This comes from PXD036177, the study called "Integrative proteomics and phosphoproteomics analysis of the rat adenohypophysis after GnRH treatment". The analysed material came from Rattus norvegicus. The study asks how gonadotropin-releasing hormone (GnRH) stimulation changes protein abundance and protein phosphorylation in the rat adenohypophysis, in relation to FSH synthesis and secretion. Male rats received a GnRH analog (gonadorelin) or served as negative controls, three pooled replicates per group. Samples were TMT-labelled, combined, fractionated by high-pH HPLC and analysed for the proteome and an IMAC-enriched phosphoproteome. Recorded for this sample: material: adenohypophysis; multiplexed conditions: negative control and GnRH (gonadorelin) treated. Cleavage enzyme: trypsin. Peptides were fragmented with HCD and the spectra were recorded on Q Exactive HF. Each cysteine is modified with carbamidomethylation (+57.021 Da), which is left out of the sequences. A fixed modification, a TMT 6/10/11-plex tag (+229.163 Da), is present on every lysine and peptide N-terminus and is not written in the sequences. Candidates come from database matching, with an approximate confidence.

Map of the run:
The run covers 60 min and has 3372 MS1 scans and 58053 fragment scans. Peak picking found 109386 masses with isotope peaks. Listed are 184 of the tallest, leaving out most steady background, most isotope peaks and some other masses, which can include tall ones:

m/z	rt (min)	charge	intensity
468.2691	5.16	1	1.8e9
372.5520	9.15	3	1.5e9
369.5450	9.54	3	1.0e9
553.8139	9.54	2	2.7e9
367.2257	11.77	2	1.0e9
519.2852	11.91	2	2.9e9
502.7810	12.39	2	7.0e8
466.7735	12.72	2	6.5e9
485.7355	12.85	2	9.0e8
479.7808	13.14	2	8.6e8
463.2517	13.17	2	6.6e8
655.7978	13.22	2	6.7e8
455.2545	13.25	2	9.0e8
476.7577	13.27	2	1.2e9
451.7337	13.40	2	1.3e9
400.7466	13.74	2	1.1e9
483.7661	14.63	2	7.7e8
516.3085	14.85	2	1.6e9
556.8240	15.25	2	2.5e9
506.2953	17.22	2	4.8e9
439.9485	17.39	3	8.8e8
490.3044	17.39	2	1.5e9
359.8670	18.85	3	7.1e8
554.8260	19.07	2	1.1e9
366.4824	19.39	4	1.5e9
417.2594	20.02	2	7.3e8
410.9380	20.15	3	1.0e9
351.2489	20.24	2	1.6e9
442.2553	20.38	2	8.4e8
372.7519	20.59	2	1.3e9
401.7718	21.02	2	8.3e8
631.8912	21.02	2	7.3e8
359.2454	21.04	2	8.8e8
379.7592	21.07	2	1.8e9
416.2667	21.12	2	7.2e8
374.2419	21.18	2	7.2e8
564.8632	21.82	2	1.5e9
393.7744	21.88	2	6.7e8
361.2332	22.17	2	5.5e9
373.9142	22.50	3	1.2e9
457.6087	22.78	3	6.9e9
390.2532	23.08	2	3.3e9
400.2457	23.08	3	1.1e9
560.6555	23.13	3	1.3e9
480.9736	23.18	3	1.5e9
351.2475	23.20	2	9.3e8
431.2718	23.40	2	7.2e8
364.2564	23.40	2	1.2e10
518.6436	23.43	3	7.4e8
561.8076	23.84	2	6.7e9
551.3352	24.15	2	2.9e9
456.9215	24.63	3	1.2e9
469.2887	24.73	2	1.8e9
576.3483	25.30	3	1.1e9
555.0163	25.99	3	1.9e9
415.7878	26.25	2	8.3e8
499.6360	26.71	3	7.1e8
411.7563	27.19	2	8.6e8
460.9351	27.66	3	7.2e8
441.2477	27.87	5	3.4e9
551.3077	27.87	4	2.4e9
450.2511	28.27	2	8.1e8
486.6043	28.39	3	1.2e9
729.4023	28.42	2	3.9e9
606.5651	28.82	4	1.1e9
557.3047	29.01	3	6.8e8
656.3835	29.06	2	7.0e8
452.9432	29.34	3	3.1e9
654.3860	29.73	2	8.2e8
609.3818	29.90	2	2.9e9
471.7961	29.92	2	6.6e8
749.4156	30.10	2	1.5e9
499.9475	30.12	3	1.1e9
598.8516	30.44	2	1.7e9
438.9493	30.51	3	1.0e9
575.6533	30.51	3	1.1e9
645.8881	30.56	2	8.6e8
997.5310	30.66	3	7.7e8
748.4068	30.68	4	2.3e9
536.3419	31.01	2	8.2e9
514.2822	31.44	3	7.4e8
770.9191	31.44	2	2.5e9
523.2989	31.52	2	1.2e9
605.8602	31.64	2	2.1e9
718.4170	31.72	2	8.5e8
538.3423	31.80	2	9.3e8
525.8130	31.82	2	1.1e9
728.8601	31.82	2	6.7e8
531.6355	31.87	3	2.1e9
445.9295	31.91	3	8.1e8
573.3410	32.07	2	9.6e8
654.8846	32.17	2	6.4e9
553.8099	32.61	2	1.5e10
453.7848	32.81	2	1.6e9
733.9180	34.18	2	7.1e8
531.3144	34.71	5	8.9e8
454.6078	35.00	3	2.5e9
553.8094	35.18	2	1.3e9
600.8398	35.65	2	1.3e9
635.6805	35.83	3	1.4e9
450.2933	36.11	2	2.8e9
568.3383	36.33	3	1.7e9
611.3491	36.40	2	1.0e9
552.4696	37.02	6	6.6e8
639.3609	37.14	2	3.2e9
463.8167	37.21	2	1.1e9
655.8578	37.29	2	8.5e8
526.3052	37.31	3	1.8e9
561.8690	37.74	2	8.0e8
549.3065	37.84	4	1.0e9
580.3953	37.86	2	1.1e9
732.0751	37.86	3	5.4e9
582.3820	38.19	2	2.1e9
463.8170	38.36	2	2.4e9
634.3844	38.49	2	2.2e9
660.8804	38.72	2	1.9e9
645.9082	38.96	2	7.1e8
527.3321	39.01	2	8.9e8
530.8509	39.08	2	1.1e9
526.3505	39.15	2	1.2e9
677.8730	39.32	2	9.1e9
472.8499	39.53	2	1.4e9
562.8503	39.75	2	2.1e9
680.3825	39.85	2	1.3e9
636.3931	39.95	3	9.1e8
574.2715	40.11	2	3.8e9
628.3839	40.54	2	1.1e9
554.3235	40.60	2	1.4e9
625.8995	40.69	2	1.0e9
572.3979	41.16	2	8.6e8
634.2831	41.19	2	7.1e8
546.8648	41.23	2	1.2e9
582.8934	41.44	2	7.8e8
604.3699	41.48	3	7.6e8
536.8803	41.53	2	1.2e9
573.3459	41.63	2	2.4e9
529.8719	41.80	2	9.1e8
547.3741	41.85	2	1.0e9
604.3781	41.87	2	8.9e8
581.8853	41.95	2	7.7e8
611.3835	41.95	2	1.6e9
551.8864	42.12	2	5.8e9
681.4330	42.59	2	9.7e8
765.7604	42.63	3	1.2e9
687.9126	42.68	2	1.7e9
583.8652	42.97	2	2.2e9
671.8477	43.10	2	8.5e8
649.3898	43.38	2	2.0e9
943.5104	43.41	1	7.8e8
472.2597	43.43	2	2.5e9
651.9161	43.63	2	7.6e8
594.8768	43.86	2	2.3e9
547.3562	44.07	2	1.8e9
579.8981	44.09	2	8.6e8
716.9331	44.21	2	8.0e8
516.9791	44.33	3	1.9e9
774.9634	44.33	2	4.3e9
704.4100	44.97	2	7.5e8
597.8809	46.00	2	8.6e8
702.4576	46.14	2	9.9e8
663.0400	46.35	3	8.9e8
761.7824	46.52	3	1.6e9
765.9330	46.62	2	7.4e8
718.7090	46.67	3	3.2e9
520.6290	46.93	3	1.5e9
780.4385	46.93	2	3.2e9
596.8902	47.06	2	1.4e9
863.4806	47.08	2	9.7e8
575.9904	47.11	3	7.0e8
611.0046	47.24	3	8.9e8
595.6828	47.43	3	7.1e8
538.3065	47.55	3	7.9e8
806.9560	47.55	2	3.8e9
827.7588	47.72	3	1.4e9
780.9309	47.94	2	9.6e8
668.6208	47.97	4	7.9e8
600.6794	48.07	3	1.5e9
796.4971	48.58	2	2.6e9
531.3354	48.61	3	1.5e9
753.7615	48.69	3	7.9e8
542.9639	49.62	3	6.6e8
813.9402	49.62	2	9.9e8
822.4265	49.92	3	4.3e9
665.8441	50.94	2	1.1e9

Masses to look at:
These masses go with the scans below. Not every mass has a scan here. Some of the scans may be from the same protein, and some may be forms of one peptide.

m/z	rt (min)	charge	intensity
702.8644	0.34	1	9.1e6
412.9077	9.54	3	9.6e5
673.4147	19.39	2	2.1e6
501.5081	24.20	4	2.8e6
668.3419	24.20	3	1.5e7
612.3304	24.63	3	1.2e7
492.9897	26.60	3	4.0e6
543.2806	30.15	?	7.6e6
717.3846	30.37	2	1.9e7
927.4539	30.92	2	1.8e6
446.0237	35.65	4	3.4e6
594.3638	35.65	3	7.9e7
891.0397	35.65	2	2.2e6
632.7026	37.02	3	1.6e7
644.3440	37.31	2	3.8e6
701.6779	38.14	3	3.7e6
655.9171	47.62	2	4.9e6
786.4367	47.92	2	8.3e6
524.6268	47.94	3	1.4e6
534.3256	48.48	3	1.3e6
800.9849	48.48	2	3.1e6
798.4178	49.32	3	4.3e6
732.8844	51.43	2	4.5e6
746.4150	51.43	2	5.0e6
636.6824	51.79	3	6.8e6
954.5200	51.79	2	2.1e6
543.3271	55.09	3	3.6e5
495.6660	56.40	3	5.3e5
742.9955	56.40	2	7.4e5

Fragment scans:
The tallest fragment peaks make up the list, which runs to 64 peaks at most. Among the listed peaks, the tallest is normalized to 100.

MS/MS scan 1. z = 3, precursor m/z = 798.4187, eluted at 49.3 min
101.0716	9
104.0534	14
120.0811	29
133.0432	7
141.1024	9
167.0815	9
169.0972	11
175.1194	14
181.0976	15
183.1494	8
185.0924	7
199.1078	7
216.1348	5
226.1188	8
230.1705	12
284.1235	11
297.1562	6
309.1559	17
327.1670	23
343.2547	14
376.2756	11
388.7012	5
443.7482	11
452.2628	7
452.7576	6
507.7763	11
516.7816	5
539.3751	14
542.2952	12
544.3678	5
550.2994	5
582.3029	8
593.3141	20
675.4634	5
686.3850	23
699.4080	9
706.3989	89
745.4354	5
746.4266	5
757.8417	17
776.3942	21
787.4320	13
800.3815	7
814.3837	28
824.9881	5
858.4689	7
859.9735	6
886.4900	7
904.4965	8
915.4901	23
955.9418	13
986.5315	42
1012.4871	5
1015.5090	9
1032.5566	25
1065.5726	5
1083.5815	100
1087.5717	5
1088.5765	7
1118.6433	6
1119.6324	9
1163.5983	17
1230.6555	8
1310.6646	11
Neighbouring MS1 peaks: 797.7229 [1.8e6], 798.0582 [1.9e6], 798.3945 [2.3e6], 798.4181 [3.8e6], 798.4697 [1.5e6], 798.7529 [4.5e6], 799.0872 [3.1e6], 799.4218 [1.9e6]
Putative IDs:
* FSELPTQMFPAGATPAEITR	99%
Peak labels:
y1	175.1194
y6	686.3850
y7	787.4320
y8	858.4689
y9	915.4901
y10	986.5315
y11	1083.5815
y11^2	542.2952
y12	1230.6555
b3	593.3141
b4	706.3989
b6	904.4965
b7	1032.5566
b8	1163.5983
b9	1310.6646
y11-H2O	1065.5726
b6-H2O	886.4900
int. PA-CO	141.1024
int. PA	169.0972
int. PT-H2O	181.0976
int. PT	199.1078
int. PAG	226.1188
int. PAGA	297.1562
int. PTQ-H2O	309.1559
int. PTQ	327.1670
Imm-Q	101.0716
Imm-M	104.0534
Imm-F	120.0811
tag ion	230.1705

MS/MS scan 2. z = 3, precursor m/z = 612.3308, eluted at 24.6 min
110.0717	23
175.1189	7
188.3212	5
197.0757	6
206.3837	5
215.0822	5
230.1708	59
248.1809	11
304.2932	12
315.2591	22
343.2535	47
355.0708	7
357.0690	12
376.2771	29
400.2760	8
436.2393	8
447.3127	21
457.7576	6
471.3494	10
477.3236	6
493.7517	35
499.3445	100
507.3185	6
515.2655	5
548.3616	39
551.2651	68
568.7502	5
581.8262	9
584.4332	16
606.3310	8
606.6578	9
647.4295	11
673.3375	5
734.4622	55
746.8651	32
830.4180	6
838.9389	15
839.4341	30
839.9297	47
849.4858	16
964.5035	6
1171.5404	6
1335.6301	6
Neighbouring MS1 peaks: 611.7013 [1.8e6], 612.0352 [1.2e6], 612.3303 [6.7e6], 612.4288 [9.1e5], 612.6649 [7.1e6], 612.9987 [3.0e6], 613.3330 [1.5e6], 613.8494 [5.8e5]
Putative IDs:
* LPCRDDDSVTAK	99%
Peak labels:
y1	376.2771
y2	447.3127
y3	548.3616
y4	647.4295
y5	734.4622
y6	849.4858
y7	964.5035
y11^2	746.8651
b1	343.2535
b5^2	436.2393
b6^2	493.7517
b7^2	551.2651
b8-NH3	1171.5404
a1	315.2591
parent-H2O^3	606.3310
parent-NH3^3	606.6578
tag ion	230.1708

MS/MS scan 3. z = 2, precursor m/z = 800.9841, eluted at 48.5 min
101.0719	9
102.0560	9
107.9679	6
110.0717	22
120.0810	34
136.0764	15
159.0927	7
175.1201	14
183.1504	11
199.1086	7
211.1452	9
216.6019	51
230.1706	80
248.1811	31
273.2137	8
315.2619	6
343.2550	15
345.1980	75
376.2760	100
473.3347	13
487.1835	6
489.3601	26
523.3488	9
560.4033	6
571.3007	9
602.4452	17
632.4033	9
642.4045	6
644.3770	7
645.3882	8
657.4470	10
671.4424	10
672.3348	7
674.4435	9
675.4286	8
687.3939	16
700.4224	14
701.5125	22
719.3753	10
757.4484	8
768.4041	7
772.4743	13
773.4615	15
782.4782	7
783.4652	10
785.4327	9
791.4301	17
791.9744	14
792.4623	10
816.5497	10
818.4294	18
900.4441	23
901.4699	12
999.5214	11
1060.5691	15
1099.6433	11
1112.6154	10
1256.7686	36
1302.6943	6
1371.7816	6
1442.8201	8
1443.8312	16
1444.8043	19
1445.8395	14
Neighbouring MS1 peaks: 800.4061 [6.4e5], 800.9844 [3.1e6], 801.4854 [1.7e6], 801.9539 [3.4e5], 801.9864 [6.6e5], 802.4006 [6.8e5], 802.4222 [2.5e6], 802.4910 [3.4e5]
Putative IDs:
* DPETLDVLLK	99%
Peak labels:
y1	376.2760
y2	489.3601
y3	602.4452
y4	701.5125
y9	1256.7686
b1	345.1980
b4	672.3348
b5	785.4327
b6	900.4441
b7	999.5214
b8	1112.6154
parent-H2O^2	791.9744
parent-NH3^2	792.4623
Imm-E	102.0560
tag ion	230.1706

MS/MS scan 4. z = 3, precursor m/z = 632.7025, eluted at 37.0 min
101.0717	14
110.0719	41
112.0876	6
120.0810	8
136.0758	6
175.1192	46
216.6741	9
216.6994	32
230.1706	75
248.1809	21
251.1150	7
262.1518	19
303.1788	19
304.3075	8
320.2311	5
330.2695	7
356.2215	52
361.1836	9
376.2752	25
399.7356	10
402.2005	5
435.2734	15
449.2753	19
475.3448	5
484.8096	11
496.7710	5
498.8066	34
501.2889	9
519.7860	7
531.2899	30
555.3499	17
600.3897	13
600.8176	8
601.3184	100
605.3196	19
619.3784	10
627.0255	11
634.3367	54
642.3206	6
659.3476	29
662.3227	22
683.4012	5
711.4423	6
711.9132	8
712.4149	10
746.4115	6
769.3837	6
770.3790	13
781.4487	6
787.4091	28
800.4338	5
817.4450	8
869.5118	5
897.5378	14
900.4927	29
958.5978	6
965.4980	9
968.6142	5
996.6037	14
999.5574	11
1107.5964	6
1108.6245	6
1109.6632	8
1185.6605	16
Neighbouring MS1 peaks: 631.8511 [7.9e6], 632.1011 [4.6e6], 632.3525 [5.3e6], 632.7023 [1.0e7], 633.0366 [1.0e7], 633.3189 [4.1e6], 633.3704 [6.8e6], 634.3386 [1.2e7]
Putative IDs:
* RPLDSVVLQQGLADR	99%
Peak labels:
y1	175.1192
y3	361.1836
y5	531.2899
y6	659.3476
y7	787.4091
y8	900.4927
y9	999.5574
y11	1185.6605
b4	711.4423
b4^2	356.2215
b5^2	399.7356
b6	897.5378
b6^2	449.2753
b7	996.6037
b7^2	498.8066
b8^2	555.3499
b9^2	619.3784
b10^2	683.4012
b11^2	711.9132
y6-NH3	642.3206
y7-NH3	770.3790
b5-NH3	781.4487
a7	968.6142
parent-NH3^3	627.0255
Imm-Q	101.0717
Imm-R-NH3	112.0876
tag ion	230.1706
b11^2 iso1	712.4149

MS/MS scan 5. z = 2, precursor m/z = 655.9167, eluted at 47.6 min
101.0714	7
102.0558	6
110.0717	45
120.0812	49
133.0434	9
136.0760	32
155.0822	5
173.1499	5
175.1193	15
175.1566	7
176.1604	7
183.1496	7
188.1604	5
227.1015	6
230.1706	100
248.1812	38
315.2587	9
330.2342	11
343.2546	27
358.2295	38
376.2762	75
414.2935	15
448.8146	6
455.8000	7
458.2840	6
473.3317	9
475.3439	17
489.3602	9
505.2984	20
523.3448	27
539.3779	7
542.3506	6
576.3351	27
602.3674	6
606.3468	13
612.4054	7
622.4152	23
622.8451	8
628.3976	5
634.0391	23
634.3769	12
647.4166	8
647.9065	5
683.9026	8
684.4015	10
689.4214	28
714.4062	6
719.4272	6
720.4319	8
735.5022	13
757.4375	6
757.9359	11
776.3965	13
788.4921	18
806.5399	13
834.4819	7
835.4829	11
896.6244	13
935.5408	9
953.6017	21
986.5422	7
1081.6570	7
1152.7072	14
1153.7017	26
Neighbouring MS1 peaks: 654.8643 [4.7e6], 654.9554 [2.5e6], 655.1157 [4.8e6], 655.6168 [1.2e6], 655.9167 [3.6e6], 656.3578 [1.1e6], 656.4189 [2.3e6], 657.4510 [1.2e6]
Putative IDs:
* QFAIVFK	99%
Peak labels:
y1	376.2762
y2	523.3448
y3	622.4152
y4	735.5022
y5	806.5399
y6	953.6017
b1	358.2295
b2	505.2984
b3	576.3351
b4	689.4214
b5	788.4921
a1	330.2342
Imm-Q	101.0714
Imm-F	120.0812
tag ion	230.1706

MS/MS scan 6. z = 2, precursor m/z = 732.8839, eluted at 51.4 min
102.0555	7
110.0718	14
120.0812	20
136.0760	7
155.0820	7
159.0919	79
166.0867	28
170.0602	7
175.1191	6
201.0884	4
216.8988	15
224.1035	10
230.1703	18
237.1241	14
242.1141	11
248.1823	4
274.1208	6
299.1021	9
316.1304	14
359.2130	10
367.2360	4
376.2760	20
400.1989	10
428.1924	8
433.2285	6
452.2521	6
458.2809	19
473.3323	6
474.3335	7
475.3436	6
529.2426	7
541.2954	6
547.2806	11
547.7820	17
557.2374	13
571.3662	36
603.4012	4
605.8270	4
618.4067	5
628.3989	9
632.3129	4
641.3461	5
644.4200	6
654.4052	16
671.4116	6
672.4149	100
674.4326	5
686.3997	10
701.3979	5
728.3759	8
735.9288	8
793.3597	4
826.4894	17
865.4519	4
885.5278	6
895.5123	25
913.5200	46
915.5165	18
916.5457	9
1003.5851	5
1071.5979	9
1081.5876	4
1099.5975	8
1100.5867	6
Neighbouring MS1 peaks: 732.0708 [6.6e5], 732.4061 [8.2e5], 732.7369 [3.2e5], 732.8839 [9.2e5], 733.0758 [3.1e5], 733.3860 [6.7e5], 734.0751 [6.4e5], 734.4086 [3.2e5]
Putative IDs:
* EVLTPGSWEAF	99%
Peak labels:
y1	166.0867
y2	237.1241
y7	793.3597
b1	359.2130
b2	458.2809
b3	571.3662
b4	672.4149
b6	826.4894
b7	913.5200
b8	1099.5975
b4-H2O	654.4052
b7-H2O	895.5123
b8-H2O	1081.5876
a4	644.4200
a7	885.5278
int. PG	155.0820
int. EA	201.0884
int. PGS-H2O	224.1035
int. PGS	242.1141
int. SW	274.1208
int. WE	316.1304
int. PGSW	428.1924
int. PGSWE	557.2374
Imm-E	102.0555
Imm-F	120.0812
Imm-W	159.0919
tag ion	230.1703

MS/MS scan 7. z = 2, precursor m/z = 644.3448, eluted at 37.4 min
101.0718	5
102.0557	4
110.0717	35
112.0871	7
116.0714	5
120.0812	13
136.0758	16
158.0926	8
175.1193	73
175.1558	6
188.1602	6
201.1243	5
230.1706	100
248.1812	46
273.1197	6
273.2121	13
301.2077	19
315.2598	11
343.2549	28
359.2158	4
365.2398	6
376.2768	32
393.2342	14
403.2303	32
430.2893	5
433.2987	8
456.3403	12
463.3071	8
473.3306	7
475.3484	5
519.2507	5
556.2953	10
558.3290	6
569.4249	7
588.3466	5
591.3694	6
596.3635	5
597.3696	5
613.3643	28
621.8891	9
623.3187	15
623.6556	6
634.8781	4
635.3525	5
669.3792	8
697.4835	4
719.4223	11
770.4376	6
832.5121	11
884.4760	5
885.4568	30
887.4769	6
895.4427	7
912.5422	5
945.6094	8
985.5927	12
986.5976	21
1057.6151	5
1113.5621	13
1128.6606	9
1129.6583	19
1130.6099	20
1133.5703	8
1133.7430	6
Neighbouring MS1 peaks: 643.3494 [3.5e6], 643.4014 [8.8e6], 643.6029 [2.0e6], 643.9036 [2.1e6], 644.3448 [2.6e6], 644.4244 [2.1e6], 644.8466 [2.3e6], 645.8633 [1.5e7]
Putative IDs:
* YYLTDIDR	99%
Peak labels:
y1	175.1193
y3	403.2303
y7	895.4427
b1	393.2342
b2	556.2953
b3	669.3792
b4	770.4376
b5	885.4568
b7	1113.5621
y1-NH3	158.0926
y2-NH3	273.1197
a1	365.2398
Imm-R-NH3	112.0871
Imm-Y	136.0758
tag ion	230.1706
Another precursor seems to contribute: LLLQQSK (2+), giving y1 376.2768, b2 456.3403, y2 463.3071, b3 569.4249, y3 591.3694, b4 697.4835, y4 719.4223, y5 832.5121

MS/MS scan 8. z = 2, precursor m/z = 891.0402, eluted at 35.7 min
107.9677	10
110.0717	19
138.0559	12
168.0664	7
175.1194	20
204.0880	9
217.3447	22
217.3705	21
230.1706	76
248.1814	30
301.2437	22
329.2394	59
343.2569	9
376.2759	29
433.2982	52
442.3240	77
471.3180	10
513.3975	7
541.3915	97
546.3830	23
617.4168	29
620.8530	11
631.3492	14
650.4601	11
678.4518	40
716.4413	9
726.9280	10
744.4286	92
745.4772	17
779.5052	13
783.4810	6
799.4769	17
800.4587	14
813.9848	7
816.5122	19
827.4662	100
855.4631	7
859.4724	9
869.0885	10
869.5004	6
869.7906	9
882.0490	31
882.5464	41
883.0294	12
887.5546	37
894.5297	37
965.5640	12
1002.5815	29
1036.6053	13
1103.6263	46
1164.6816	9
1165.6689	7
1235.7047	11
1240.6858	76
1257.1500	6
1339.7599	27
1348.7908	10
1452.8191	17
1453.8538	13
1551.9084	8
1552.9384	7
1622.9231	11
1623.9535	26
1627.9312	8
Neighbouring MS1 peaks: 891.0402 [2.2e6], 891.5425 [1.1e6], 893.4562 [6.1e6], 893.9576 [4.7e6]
Putative IDs:
* VLVHTDAAQALGK	99%
Peak labels:
y1	376.2759
y2	433.2982
y3	546.3830
y4	617.4168
y5	745.4772
y6	816.5122
y7	887.5546
y8	1002.5815
y9	1103.6263
y10	1240.6858
y10^2	620.8530
y11	1339.7599
y12^2	726.9280
b1	329.2394
b2	442.3240
b3	541.3915
b4	678.4518
b5	779.5052
b6	894.5297
b7	965.5640
b8	1036.6053
b10	1235.7047
b11	1348.7908
a1	301.2437
a3	513.3975
a4	650.4601
parent-H2O^2	882.0490
Imm-H	110.0717
tag ion	230.1706
parent-H2O^2 iso1	882.5464

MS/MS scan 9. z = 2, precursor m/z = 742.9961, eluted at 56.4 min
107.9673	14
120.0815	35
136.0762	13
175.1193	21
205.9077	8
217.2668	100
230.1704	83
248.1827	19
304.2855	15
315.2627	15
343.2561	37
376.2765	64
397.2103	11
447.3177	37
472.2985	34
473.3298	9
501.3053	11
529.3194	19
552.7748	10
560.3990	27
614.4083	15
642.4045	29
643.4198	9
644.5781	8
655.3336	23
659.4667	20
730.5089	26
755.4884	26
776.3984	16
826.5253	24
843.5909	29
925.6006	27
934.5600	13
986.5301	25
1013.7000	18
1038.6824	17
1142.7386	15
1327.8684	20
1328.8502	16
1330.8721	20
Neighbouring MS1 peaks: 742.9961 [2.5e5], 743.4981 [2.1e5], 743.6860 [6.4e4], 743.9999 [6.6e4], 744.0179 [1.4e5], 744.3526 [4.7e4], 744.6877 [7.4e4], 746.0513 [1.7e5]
Putative IDs:
* LEGILAVLAK	99%
Peak labels:
y1	376.2765
y2	447.3177
y3	560.3990
y4	659.4667
y5	730.5089
y6	843.5909
y8	1013.7000
y9	1142.7386
b1	343.2561
b2	472.2985
b3	529.3194
b4	642.4045
b5	755.4884
b6	826.5253
b7	925.6006
b8	1038.6824
a1	315.2627
a4	614.4083
tag ion	230.1704

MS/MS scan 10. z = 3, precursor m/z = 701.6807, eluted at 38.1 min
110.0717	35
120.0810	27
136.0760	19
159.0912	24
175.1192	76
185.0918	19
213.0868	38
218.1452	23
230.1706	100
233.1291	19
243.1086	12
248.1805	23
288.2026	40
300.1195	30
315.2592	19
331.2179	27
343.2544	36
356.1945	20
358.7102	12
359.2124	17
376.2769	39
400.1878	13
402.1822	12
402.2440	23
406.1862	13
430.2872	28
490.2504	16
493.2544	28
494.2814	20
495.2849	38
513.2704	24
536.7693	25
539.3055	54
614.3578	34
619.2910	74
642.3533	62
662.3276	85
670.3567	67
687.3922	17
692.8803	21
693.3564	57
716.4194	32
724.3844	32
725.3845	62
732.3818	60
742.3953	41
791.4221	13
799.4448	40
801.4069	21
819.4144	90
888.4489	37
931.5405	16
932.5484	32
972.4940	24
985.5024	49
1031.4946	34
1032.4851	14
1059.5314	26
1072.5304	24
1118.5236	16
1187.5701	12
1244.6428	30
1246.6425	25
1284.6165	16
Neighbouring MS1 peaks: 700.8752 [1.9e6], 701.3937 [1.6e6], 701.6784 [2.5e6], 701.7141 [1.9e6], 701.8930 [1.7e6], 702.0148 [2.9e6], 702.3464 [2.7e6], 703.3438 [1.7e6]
Putative IDs:
* EMELSPDSPYWHQVR	99%
Peak labels:
y1	175.1192
y3	402.2440
y4	539.3055
y5	725.3845
y6	888.4489
y7	985.5024
y7^2	493.2544
y8	1072.5304
y8^2	536.7693
y9	1187.5701
y10	1284.6165
b1	359.2124
b2	490.2504
b3	619.2910
b4	732.3818
b5	819.4144
b7	1031.4946
b8	1118.5236
b5-H2O	801.4069
a1	331.2179
a5	791.4221
int. SPD	300.1195
Imm-H	110.0717
Imm-Y	136.0760
Imm-W	159.0912
tag ion	230.1706

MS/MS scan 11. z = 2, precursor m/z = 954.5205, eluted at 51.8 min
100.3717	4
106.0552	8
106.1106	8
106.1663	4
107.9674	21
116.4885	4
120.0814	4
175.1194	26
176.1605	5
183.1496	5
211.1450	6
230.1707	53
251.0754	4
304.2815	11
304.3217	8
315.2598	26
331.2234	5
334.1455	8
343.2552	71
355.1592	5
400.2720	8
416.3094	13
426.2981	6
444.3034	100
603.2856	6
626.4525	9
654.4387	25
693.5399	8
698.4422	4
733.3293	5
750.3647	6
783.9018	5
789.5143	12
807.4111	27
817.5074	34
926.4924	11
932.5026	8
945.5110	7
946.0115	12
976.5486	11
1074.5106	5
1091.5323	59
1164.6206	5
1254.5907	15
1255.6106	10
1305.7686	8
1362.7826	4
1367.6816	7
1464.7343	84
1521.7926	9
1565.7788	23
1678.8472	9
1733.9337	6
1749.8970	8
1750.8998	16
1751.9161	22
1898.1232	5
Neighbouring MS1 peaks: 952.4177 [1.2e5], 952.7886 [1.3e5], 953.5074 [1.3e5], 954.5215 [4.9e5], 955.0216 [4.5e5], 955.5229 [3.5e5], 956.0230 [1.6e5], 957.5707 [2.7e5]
Putative IDs:
* LTPLYPMLFGGGQER	99%
Peak labels:
y1	175.1194
y6	603.2856
y7	750.3647
y10	1091.5323
y11	1254.5907
y12	1367.6816
y13	1464.7343
y14	1565.7788
b1	343.2552
b2	444.3034
b4	654.4387
b5	817.5074
b9	1305.7686
b10	1362.7826
b14	1733.9337
y7-NH3	733.3293
y10-NH3	1074.5106
b2-H2O	426.2981
a1	315.2598
a2	416.3094
a5	789.5143
parent-H2O^2	945.5110
parent-NH3^2	946.0115
int. PL-CO	183.1496
int. PL	211.1450
Imm-F	120.0814
tag ion	230.1707

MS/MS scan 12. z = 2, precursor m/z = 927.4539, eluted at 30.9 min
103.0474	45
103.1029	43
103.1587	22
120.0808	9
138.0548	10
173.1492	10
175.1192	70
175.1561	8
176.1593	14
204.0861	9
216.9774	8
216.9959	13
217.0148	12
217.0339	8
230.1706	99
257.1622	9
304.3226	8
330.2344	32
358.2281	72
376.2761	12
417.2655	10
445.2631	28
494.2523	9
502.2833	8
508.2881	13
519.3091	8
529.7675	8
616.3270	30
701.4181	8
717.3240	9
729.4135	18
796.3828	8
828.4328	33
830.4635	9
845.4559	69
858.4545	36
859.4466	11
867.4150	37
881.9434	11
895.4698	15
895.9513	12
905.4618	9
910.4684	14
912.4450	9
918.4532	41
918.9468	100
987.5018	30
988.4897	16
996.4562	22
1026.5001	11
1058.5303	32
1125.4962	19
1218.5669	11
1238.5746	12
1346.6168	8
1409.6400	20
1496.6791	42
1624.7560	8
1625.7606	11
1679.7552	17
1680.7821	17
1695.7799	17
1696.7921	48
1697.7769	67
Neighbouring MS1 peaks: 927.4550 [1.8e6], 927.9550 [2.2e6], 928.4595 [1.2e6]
Putative IDs:
* QSGNLEEACQSFVR	99%
Peak labels:
y1	175.1192
y4	508.2881
y6	796.3828
y7	867.4150
y8	996.4562
y9	1125.4962
y10	1238.5746
y12	1409.6400
y13	1496.6791
b1	358.2281
b2	445.2631
b3	502.2833
b4	616.3270
b5	729.4135
b6	858.4545
b7	987.5018
b8	1058.5303
b9	1218.5669
b10	1346.6168
y2-NH3	257.1622
a1	330.2344
a2	417.2655
a5	701.4181
a6	830.4635
parent-H2O^2	918.4532
parent-NH3^2	918.9468
Imm-F	120.0808
tag ion	230.1706

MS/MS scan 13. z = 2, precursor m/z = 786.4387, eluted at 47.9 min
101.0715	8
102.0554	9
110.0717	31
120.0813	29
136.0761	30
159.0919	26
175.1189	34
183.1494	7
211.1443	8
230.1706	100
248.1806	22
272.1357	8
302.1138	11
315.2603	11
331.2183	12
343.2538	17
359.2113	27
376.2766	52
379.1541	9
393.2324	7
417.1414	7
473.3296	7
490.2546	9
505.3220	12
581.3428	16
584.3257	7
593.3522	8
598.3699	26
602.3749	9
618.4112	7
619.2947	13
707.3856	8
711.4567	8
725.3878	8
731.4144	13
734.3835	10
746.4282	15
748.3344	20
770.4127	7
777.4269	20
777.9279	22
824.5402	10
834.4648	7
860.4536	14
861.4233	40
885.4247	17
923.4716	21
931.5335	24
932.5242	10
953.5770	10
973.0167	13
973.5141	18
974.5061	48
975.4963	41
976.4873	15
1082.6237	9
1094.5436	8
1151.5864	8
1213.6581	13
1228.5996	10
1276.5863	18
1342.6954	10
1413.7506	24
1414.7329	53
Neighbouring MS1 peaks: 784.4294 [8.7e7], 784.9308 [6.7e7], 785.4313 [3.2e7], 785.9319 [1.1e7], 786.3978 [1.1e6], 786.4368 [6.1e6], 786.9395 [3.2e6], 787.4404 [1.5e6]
Putative IDs:
* EMEELIPLVNR	99%
Peak labels:
y1	175.1189
y5	598.3699
y6	711.4567
y7	824.5402
y8	953.5770
y9	1082.6237
y10	1213.6581
b1	359.2113
b2	490.2546
b3	619.2947
b4	748.3344
b5	861.4233
b6	974.5061
y2-NH3	272.1357
y5-NH3	581.3428
a1	331.2183
parent-H2O^2	777.4269
parent-NH3^2	777.9279
Imm-E	102.0554
tag ion	230.1706

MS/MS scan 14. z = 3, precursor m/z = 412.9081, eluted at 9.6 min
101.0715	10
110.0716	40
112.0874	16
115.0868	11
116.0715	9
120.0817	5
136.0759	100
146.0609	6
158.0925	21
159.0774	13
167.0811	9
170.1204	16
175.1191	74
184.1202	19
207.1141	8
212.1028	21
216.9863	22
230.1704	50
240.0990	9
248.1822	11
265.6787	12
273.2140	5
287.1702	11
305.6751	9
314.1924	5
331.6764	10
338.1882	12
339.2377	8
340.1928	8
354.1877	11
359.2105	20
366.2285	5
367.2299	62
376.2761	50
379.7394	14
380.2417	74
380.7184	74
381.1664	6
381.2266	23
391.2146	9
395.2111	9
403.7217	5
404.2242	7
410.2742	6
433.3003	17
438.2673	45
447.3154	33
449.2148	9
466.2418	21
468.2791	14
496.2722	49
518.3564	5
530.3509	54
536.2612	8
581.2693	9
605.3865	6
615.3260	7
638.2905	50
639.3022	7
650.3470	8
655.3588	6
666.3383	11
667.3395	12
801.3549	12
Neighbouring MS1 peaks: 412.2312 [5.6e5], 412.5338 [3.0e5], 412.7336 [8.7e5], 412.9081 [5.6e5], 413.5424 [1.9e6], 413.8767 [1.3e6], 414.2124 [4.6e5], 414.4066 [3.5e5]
Putative IDs:
* EHPNPGK	95%
Peak labels:
y1	376.2761
y2	433.3003
y3	530.3509
y3^2	265.6787
b1	359.2105
b2	496.2722
b4^2	354.1877
a2	468.2791
Imm-H	110.0716
tag ion	230.1704
Another precursor seems to contribute: HAYGDQYR (3+), giving y1 175.1191, b2 438.2673, y3 466.2418, y4 581.2693, y5 638.2905, y6 801.3549

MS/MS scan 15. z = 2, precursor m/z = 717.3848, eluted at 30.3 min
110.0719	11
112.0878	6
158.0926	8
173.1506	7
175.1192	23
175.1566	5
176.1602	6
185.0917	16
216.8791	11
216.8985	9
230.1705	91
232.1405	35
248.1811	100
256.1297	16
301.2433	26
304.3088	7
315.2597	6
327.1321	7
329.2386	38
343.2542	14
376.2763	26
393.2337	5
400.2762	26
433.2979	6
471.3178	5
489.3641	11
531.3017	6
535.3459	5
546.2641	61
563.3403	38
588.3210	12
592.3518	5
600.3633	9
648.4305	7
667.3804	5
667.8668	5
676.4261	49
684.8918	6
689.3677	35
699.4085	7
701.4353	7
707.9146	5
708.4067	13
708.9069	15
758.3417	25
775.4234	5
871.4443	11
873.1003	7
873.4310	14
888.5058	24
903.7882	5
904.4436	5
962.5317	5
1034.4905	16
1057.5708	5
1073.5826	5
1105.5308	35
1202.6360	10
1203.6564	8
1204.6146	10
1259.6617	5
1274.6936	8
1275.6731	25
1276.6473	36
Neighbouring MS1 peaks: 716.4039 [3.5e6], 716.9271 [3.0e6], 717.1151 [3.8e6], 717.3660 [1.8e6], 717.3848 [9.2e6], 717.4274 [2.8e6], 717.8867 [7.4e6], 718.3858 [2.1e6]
Putative IDs:
* VAYLPDNAEGR	99%
Peak labels:
y1	175.1192
y2	232.1405
y5	546.2641
y7	758.3417
y9	1034.4905
y10	1105.5308
b1	329.2386
b2	400.2762
b3	563.3403
b4	676.4261
b6	888.5058
b8	1073.5826
b9	1202.6360
b10	1259.6617
y1-NH3	158.0926
a1	301.2433
a3	535.3459
a4	648.4305
int. PDN	327.1321
Imm-R-NH3	112.0878
tag ion	230.1705

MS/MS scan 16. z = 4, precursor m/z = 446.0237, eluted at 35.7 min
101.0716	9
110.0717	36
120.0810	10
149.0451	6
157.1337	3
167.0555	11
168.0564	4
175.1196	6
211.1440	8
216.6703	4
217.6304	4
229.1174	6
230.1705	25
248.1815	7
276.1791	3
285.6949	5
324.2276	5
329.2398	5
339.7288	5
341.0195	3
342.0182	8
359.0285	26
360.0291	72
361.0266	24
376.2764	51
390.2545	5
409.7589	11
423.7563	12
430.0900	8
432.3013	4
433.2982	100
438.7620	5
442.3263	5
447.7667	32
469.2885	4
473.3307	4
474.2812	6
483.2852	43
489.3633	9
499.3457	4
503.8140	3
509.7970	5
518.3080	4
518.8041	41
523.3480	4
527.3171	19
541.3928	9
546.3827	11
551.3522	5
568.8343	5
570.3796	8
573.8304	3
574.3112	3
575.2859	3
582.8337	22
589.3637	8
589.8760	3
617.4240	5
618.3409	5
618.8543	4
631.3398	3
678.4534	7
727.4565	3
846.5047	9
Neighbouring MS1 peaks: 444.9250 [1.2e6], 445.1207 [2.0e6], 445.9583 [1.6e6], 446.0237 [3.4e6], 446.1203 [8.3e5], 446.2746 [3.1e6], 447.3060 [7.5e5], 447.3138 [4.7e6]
The same neutral mass as scan 8, in a different charge state and at about the same time. Recurring here: that scan's b1, b2, b3, b4, y1, y2, y3 and y4.
Putative IDs:
* VLVHTDAAQALGK	99%
Peak labels:
y1	376.2764
y2	433.2982
y3	546.3827
y4	617.4240
b1	329.2398
b2	442.3263
b3	541.3928
b4	678.4534
b4^2	339.7288
b5^2	390.2545
b6^2	447.7667
b7^2	483.2852
b8^2	518.8041
b9^2	582.8337
b6-H2O^2	438.7620
b7-H2O^2	474.2812
b8-H2O^2	509.7970
b9-H2O^2	573.8304
Imm-Q	101.0716
Imm-H	110.0717
tag ion	230.1705

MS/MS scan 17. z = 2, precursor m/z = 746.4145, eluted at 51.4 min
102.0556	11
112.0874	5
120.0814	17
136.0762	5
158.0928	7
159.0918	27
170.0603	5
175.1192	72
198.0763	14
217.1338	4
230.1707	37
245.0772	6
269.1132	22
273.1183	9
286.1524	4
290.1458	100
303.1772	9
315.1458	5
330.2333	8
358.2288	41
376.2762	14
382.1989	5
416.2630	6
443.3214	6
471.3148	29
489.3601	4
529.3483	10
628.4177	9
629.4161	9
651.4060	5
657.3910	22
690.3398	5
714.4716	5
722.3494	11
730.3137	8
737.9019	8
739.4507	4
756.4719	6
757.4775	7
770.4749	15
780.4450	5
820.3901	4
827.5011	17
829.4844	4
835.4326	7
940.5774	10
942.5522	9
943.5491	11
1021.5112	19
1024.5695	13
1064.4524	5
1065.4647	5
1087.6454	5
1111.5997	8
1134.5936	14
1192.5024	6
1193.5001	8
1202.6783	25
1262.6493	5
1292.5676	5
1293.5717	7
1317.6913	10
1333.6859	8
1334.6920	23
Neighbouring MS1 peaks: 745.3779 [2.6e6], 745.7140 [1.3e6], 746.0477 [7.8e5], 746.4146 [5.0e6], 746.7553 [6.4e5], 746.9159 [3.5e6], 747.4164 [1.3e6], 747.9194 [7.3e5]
Putative IDs:
* QIWLGLFDDR	99%
Peak labels:
y1	175.1192
y2	290.1458
y6	722.3494
y7	835.4326
y8	1021.5112
y9	1134.5936
b1	358.2288
b2	471.3148
b3	657.3910
b4	770.4749
b5	827.5011
b6	940.5774
b7	1087.6454
b8	1202.6783
b9	1317.6913
y1-NH3	158.0928
y2-NH3	273.1183
a1	330.2333
a2	443.3214
parent-NH3^2	737.9019
Imm-R-NH3	112.0874
Imm-F	120.0814
Imm-W	159.0918
tag ion	230.1707

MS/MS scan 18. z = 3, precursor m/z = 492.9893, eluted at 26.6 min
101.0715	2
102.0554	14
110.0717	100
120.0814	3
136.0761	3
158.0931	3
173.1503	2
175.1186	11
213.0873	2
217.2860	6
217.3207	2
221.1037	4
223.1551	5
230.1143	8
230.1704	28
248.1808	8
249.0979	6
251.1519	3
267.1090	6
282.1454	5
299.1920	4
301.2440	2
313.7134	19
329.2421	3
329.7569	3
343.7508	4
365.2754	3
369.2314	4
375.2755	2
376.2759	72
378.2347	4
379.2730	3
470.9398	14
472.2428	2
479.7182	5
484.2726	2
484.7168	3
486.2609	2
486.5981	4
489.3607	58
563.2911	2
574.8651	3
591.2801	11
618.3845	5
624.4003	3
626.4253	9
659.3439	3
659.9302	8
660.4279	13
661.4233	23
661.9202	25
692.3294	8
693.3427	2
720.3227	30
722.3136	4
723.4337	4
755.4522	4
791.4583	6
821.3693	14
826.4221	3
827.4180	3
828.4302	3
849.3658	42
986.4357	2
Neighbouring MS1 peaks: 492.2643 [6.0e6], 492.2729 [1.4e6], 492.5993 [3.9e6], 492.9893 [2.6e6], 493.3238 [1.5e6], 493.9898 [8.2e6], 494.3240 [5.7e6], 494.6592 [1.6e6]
Putative IDs:
* VKPGNFK	80%
Peak labels:
y1	376.2759
y5	791.4583
y6^2	574.8651
b1	329.2421
b2^2	343.7508
a1	301.2440
Imm-F	120.0814
tag ion	230.1704

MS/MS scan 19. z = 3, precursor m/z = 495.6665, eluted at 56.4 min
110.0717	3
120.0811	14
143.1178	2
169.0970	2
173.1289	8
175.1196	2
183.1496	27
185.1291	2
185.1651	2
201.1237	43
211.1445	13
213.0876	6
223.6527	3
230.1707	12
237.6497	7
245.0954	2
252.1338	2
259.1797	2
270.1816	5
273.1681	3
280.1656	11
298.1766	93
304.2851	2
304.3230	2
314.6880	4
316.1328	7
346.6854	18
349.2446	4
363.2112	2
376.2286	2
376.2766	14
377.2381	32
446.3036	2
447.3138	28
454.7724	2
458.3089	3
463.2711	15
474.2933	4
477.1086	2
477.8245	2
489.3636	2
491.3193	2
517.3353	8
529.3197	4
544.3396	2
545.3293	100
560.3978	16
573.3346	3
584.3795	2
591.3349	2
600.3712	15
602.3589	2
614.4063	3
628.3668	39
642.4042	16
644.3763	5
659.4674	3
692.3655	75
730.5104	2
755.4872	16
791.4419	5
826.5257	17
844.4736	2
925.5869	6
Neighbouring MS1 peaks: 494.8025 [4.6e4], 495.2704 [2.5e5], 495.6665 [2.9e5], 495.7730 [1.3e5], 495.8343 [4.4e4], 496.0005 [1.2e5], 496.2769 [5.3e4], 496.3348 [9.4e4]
Same neutral mass as scan 9, in a different charge state and at about the same time. The peaks in common include that scan's b5, b6, b7, y1, y2, y3, y4 and y5.
Putative IDs:
* LEGILAVLAK	99%
Peak labels:
y1	376.2766
y2	447.3138
y3	560.3978
y4	659.4674
y5	730.5104
b3	529.3197
b4	642.4042
b5	755.4872
b6	826.5257
b7	925.5869
a4	614.4063
tag ion	230.1707

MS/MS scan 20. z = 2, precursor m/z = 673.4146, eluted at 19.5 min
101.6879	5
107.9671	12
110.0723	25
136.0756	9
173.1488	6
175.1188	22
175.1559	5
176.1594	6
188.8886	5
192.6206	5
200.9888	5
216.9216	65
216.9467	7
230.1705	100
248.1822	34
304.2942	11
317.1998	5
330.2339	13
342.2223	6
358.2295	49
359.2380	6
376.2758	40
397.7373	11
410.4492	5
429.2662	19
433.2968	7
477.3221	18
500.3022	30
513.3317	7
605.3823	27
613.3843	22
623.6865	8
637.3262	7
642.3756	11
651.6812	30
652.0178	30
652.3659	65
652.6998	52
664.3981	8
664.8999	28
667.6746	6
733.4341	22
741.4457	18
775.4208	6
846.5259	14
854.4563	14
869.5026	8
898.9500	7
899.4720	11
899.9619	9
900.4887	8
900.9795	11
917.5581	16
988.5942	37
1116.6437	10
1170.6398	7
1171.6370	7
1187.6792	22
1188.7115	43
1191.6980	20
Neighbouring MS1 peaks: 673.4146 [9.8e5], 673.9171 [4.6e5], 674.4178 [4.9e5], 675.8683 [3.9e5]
Putative IDs:
* QAALQQTK	99%
Peak labels:
y1	376.2758
y2	477.3221
y3	605.3823
y4	733.4341
y5	846.5259
y6	917.5581
y7	988.5942
b1	358.2295
b2	429.2662
b3	500.3022
b4	613.3843
b5	741.4457
b6	869.5026
a1	330.2339
parent-H2O^2	664.3981
parent-NH3^2	664.8999
tag ion	230.1705

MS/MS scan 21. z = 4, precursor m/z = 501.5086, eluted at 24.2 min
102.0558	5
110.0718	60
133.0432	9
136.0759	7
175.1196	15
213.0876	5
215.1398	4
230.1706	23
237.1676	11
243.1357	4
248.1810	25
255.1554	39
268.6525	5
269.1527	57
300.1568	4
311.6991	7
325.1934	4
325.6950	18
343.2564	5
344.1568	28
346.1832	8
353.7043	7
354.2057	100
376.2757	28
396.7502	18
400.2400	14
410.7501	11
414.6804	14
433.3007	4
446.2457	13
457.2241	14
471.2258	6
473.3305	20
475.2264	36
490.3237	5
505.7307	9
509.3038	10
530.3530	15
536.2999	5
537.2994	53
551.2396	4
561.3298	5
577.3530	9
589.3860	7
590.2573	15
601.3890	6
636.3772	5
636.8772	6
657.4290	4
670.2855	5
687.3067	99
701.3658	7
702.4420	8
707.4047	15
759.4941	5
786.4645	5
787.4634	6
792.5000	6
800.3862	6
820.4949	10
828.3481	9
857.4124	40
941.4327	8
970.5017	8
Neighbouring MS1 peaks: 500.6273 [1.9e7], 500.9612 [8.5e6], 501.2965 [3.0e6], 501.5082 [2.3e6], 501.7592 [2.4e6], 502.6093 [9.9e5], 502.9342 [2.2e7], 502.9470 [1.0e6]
Putative IDs:
* HCEDGICTVTAGPK	99%
Peak labels:
y1	376.2757
y2	473.3305
y2^2	237.1676
y3	530.3530
y4	601.3890
y5	702.4420
b5	828.3481
b5^2	414.6804
b6	941.4327
b6^2	471.2258
b7^2	551.2396
Imm-E	102.0558
Imm-H	110.0718
Imm-C(cam)	133.0432
tag ion	230.1706

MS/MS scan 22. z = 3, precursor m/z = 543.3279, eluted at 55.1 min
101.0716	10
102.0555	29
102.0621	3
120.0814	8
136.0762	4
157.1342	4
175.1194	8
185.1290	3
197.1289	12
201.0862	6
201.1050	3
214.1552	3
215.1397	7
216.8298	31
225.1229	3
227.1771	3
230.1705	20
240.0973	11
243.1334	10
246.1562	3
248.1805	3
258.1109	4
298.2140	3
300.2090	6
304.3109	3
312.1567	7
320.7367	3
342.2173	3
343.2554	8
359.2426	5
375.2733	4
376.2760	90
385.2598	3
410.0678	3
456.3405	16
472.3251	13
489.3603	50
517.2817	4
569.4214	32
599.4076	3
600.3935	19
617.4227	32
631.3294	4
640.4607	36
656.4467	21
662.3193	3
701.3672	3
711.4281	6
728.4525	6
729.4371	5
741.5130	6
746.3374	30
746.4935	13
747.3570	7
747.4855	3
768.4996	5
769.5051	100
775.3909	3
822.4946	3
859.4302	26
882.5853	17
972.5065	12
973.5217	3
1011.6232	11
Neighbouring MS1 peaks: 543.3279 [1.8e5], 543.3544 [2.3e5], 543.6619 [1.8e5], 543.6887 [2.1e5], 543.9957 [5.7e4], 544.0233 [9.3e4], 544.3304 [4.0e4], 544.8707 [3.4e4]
Putative IDs:
* ESAGGDLLLALLAR	75%
Peak labels:
y1	175.1194
y2	246.1562
y3	359.2426
y4	472.3251
y6	656.4467
b3	517.2817
b5	631.3294
b6	746.3374
b7	859.4302
b8	972.5065
y3-NH3	342.2173
Imm-E	102.0555
tag ion	230.1705

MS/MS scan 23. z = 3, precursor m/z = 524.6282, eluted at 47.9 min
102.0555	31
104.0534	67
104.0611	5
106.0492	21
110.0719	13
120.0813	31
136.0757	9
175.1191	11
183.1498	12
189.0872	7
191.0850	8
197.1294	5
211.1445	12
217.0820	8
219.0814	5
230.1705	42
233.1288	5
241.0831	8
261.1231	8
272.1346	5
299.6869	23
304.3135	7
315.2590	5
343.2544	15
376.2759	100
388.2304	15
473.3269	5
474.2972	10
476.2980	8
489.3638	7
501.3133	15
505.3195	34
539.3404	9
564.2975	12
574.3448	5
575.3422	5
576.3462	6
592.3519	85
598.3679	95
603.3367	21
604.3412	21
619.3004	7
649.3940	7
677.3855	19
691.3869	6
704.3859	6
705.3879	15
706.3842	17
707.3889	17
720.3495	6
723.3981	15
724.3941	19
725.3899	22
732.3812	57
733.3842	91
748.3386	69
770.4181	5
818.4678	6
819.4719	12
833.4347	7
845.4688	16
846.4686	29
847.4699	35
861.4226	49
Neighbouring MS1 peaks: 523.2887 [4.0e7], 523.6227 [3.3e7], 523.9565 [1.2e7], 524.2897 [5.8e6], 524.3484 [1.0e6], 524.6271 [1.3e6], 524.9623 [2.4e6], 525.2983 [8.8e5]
Same neutral mass as scan 13, in a different charge state and at about the same time. Shared peaks include that scan's b3, b4, b5, y1 and y5.
Putative IDs:
* EMEELIPLVNR	99%
Peak labels:
y1	175.1191
y3	388.2304
y4	501.3133
y5	598.3679
y5^2	299.6869
b3	619.3004
b4	748.3386
b5	861.4226
y2-NH3	272.1346
Imm-E	102.0555
Imm-M	104.0534
tag ion	230.1705

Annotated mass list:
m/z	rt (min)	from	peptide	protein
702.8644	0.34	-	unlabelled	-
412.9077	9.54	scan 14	EHPNPGK	Dtx3l
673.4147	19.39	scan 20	QAALQQTK	Nfkb1
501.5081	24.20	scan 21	HCEDGICTVTAGPK	Nfkb1
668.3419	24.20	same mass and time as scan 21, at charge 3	HCEDGICTVTAGPK	Nfkb1
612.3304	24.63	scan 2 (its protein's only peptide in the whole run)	LPCRDDDSVTAK	Git2 (rests on one peptide)
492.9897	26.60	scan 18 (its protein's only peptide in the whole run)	VKPGNFK (uncertain)	Plekha1, if the peptide is right (rests on one peptide)
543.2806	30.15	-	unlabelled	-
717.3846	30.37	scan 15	VAYLPDNAEGR	Dtx3l
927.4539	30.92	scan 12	QSGNLEEACQSFVR	Dtx3l
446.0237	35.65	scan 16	VLVHTDAAQALGK	Scly
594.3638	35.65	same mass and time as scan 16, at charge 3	VLVHTDAAQALGK	Scly
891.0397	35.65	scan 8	VLVHTDAAQALGK	Scly
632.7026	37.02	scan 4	RPLDSVVLQQGLADR	Bcs1l
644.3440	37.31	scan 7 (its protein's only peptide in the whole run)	YYLTDIDR	Gna14 (rests on one peptide)
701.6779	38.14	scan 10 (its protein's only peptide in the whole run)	EMELSPDSPYWHQVR	Plbd2 (rests on one peptide)
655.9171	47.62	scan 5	QFAIVFK	Nfkb1
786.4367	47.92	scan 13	EMEELIPLVNR	Dnm3
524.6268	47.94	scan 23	EMEELIPLVNR	Dnm3
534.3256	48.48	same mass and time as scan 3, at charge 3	DPETLDVLLK	Baz2a
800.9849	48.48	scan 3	DPETLDVLLK	Baz2a
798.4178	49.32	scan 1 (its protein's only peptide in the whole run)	FSELPTQMFPAGATPAEITR	Aar2 (rests on one peptide)
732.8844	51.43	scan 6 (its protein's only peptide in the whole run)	EVLTPGSWEAF	Tfip11 (rests on one peptide)
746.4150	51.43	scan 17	QIWLGLFDDR	Agfg1
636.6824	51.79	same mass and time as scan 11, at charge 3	LTPLYPMLFGGGQER	Scly
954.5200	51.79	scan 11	LTPLYPMLFGGGQER	Scly
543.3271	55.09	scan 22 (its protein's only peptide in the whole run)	ESAGGDLLLALLAR (uncertain)	Lhx3, if the peptide is right (rests on one peptide)
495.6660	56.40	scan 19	LEGILAVLAK	Ddx31
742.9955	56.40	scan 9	LEGILAVLAK	Ddx31

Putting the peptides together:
- Scans 5, 20 and 21: 3 peptides of Nuclear factor NF-kappa-B p105 subunit (Nfkb1, Q63369). These scans cover residues 116-129, 197-204 and 307-313 of its 973 residues.
- Scans 8, 11 and 16: 2 peptides of Selenocysteine lyase (Scly, Q68FT9). These scans cover residues 216-228 and 264-278 of its 432 residues.
- Scans 12, 14 and 15: 3 peptides of E3 ubiquitin-protein ligase (Dtx3l, A6IRE9). These scans cover residues 280-293, 658-664 and 672-682 of its 751 residues.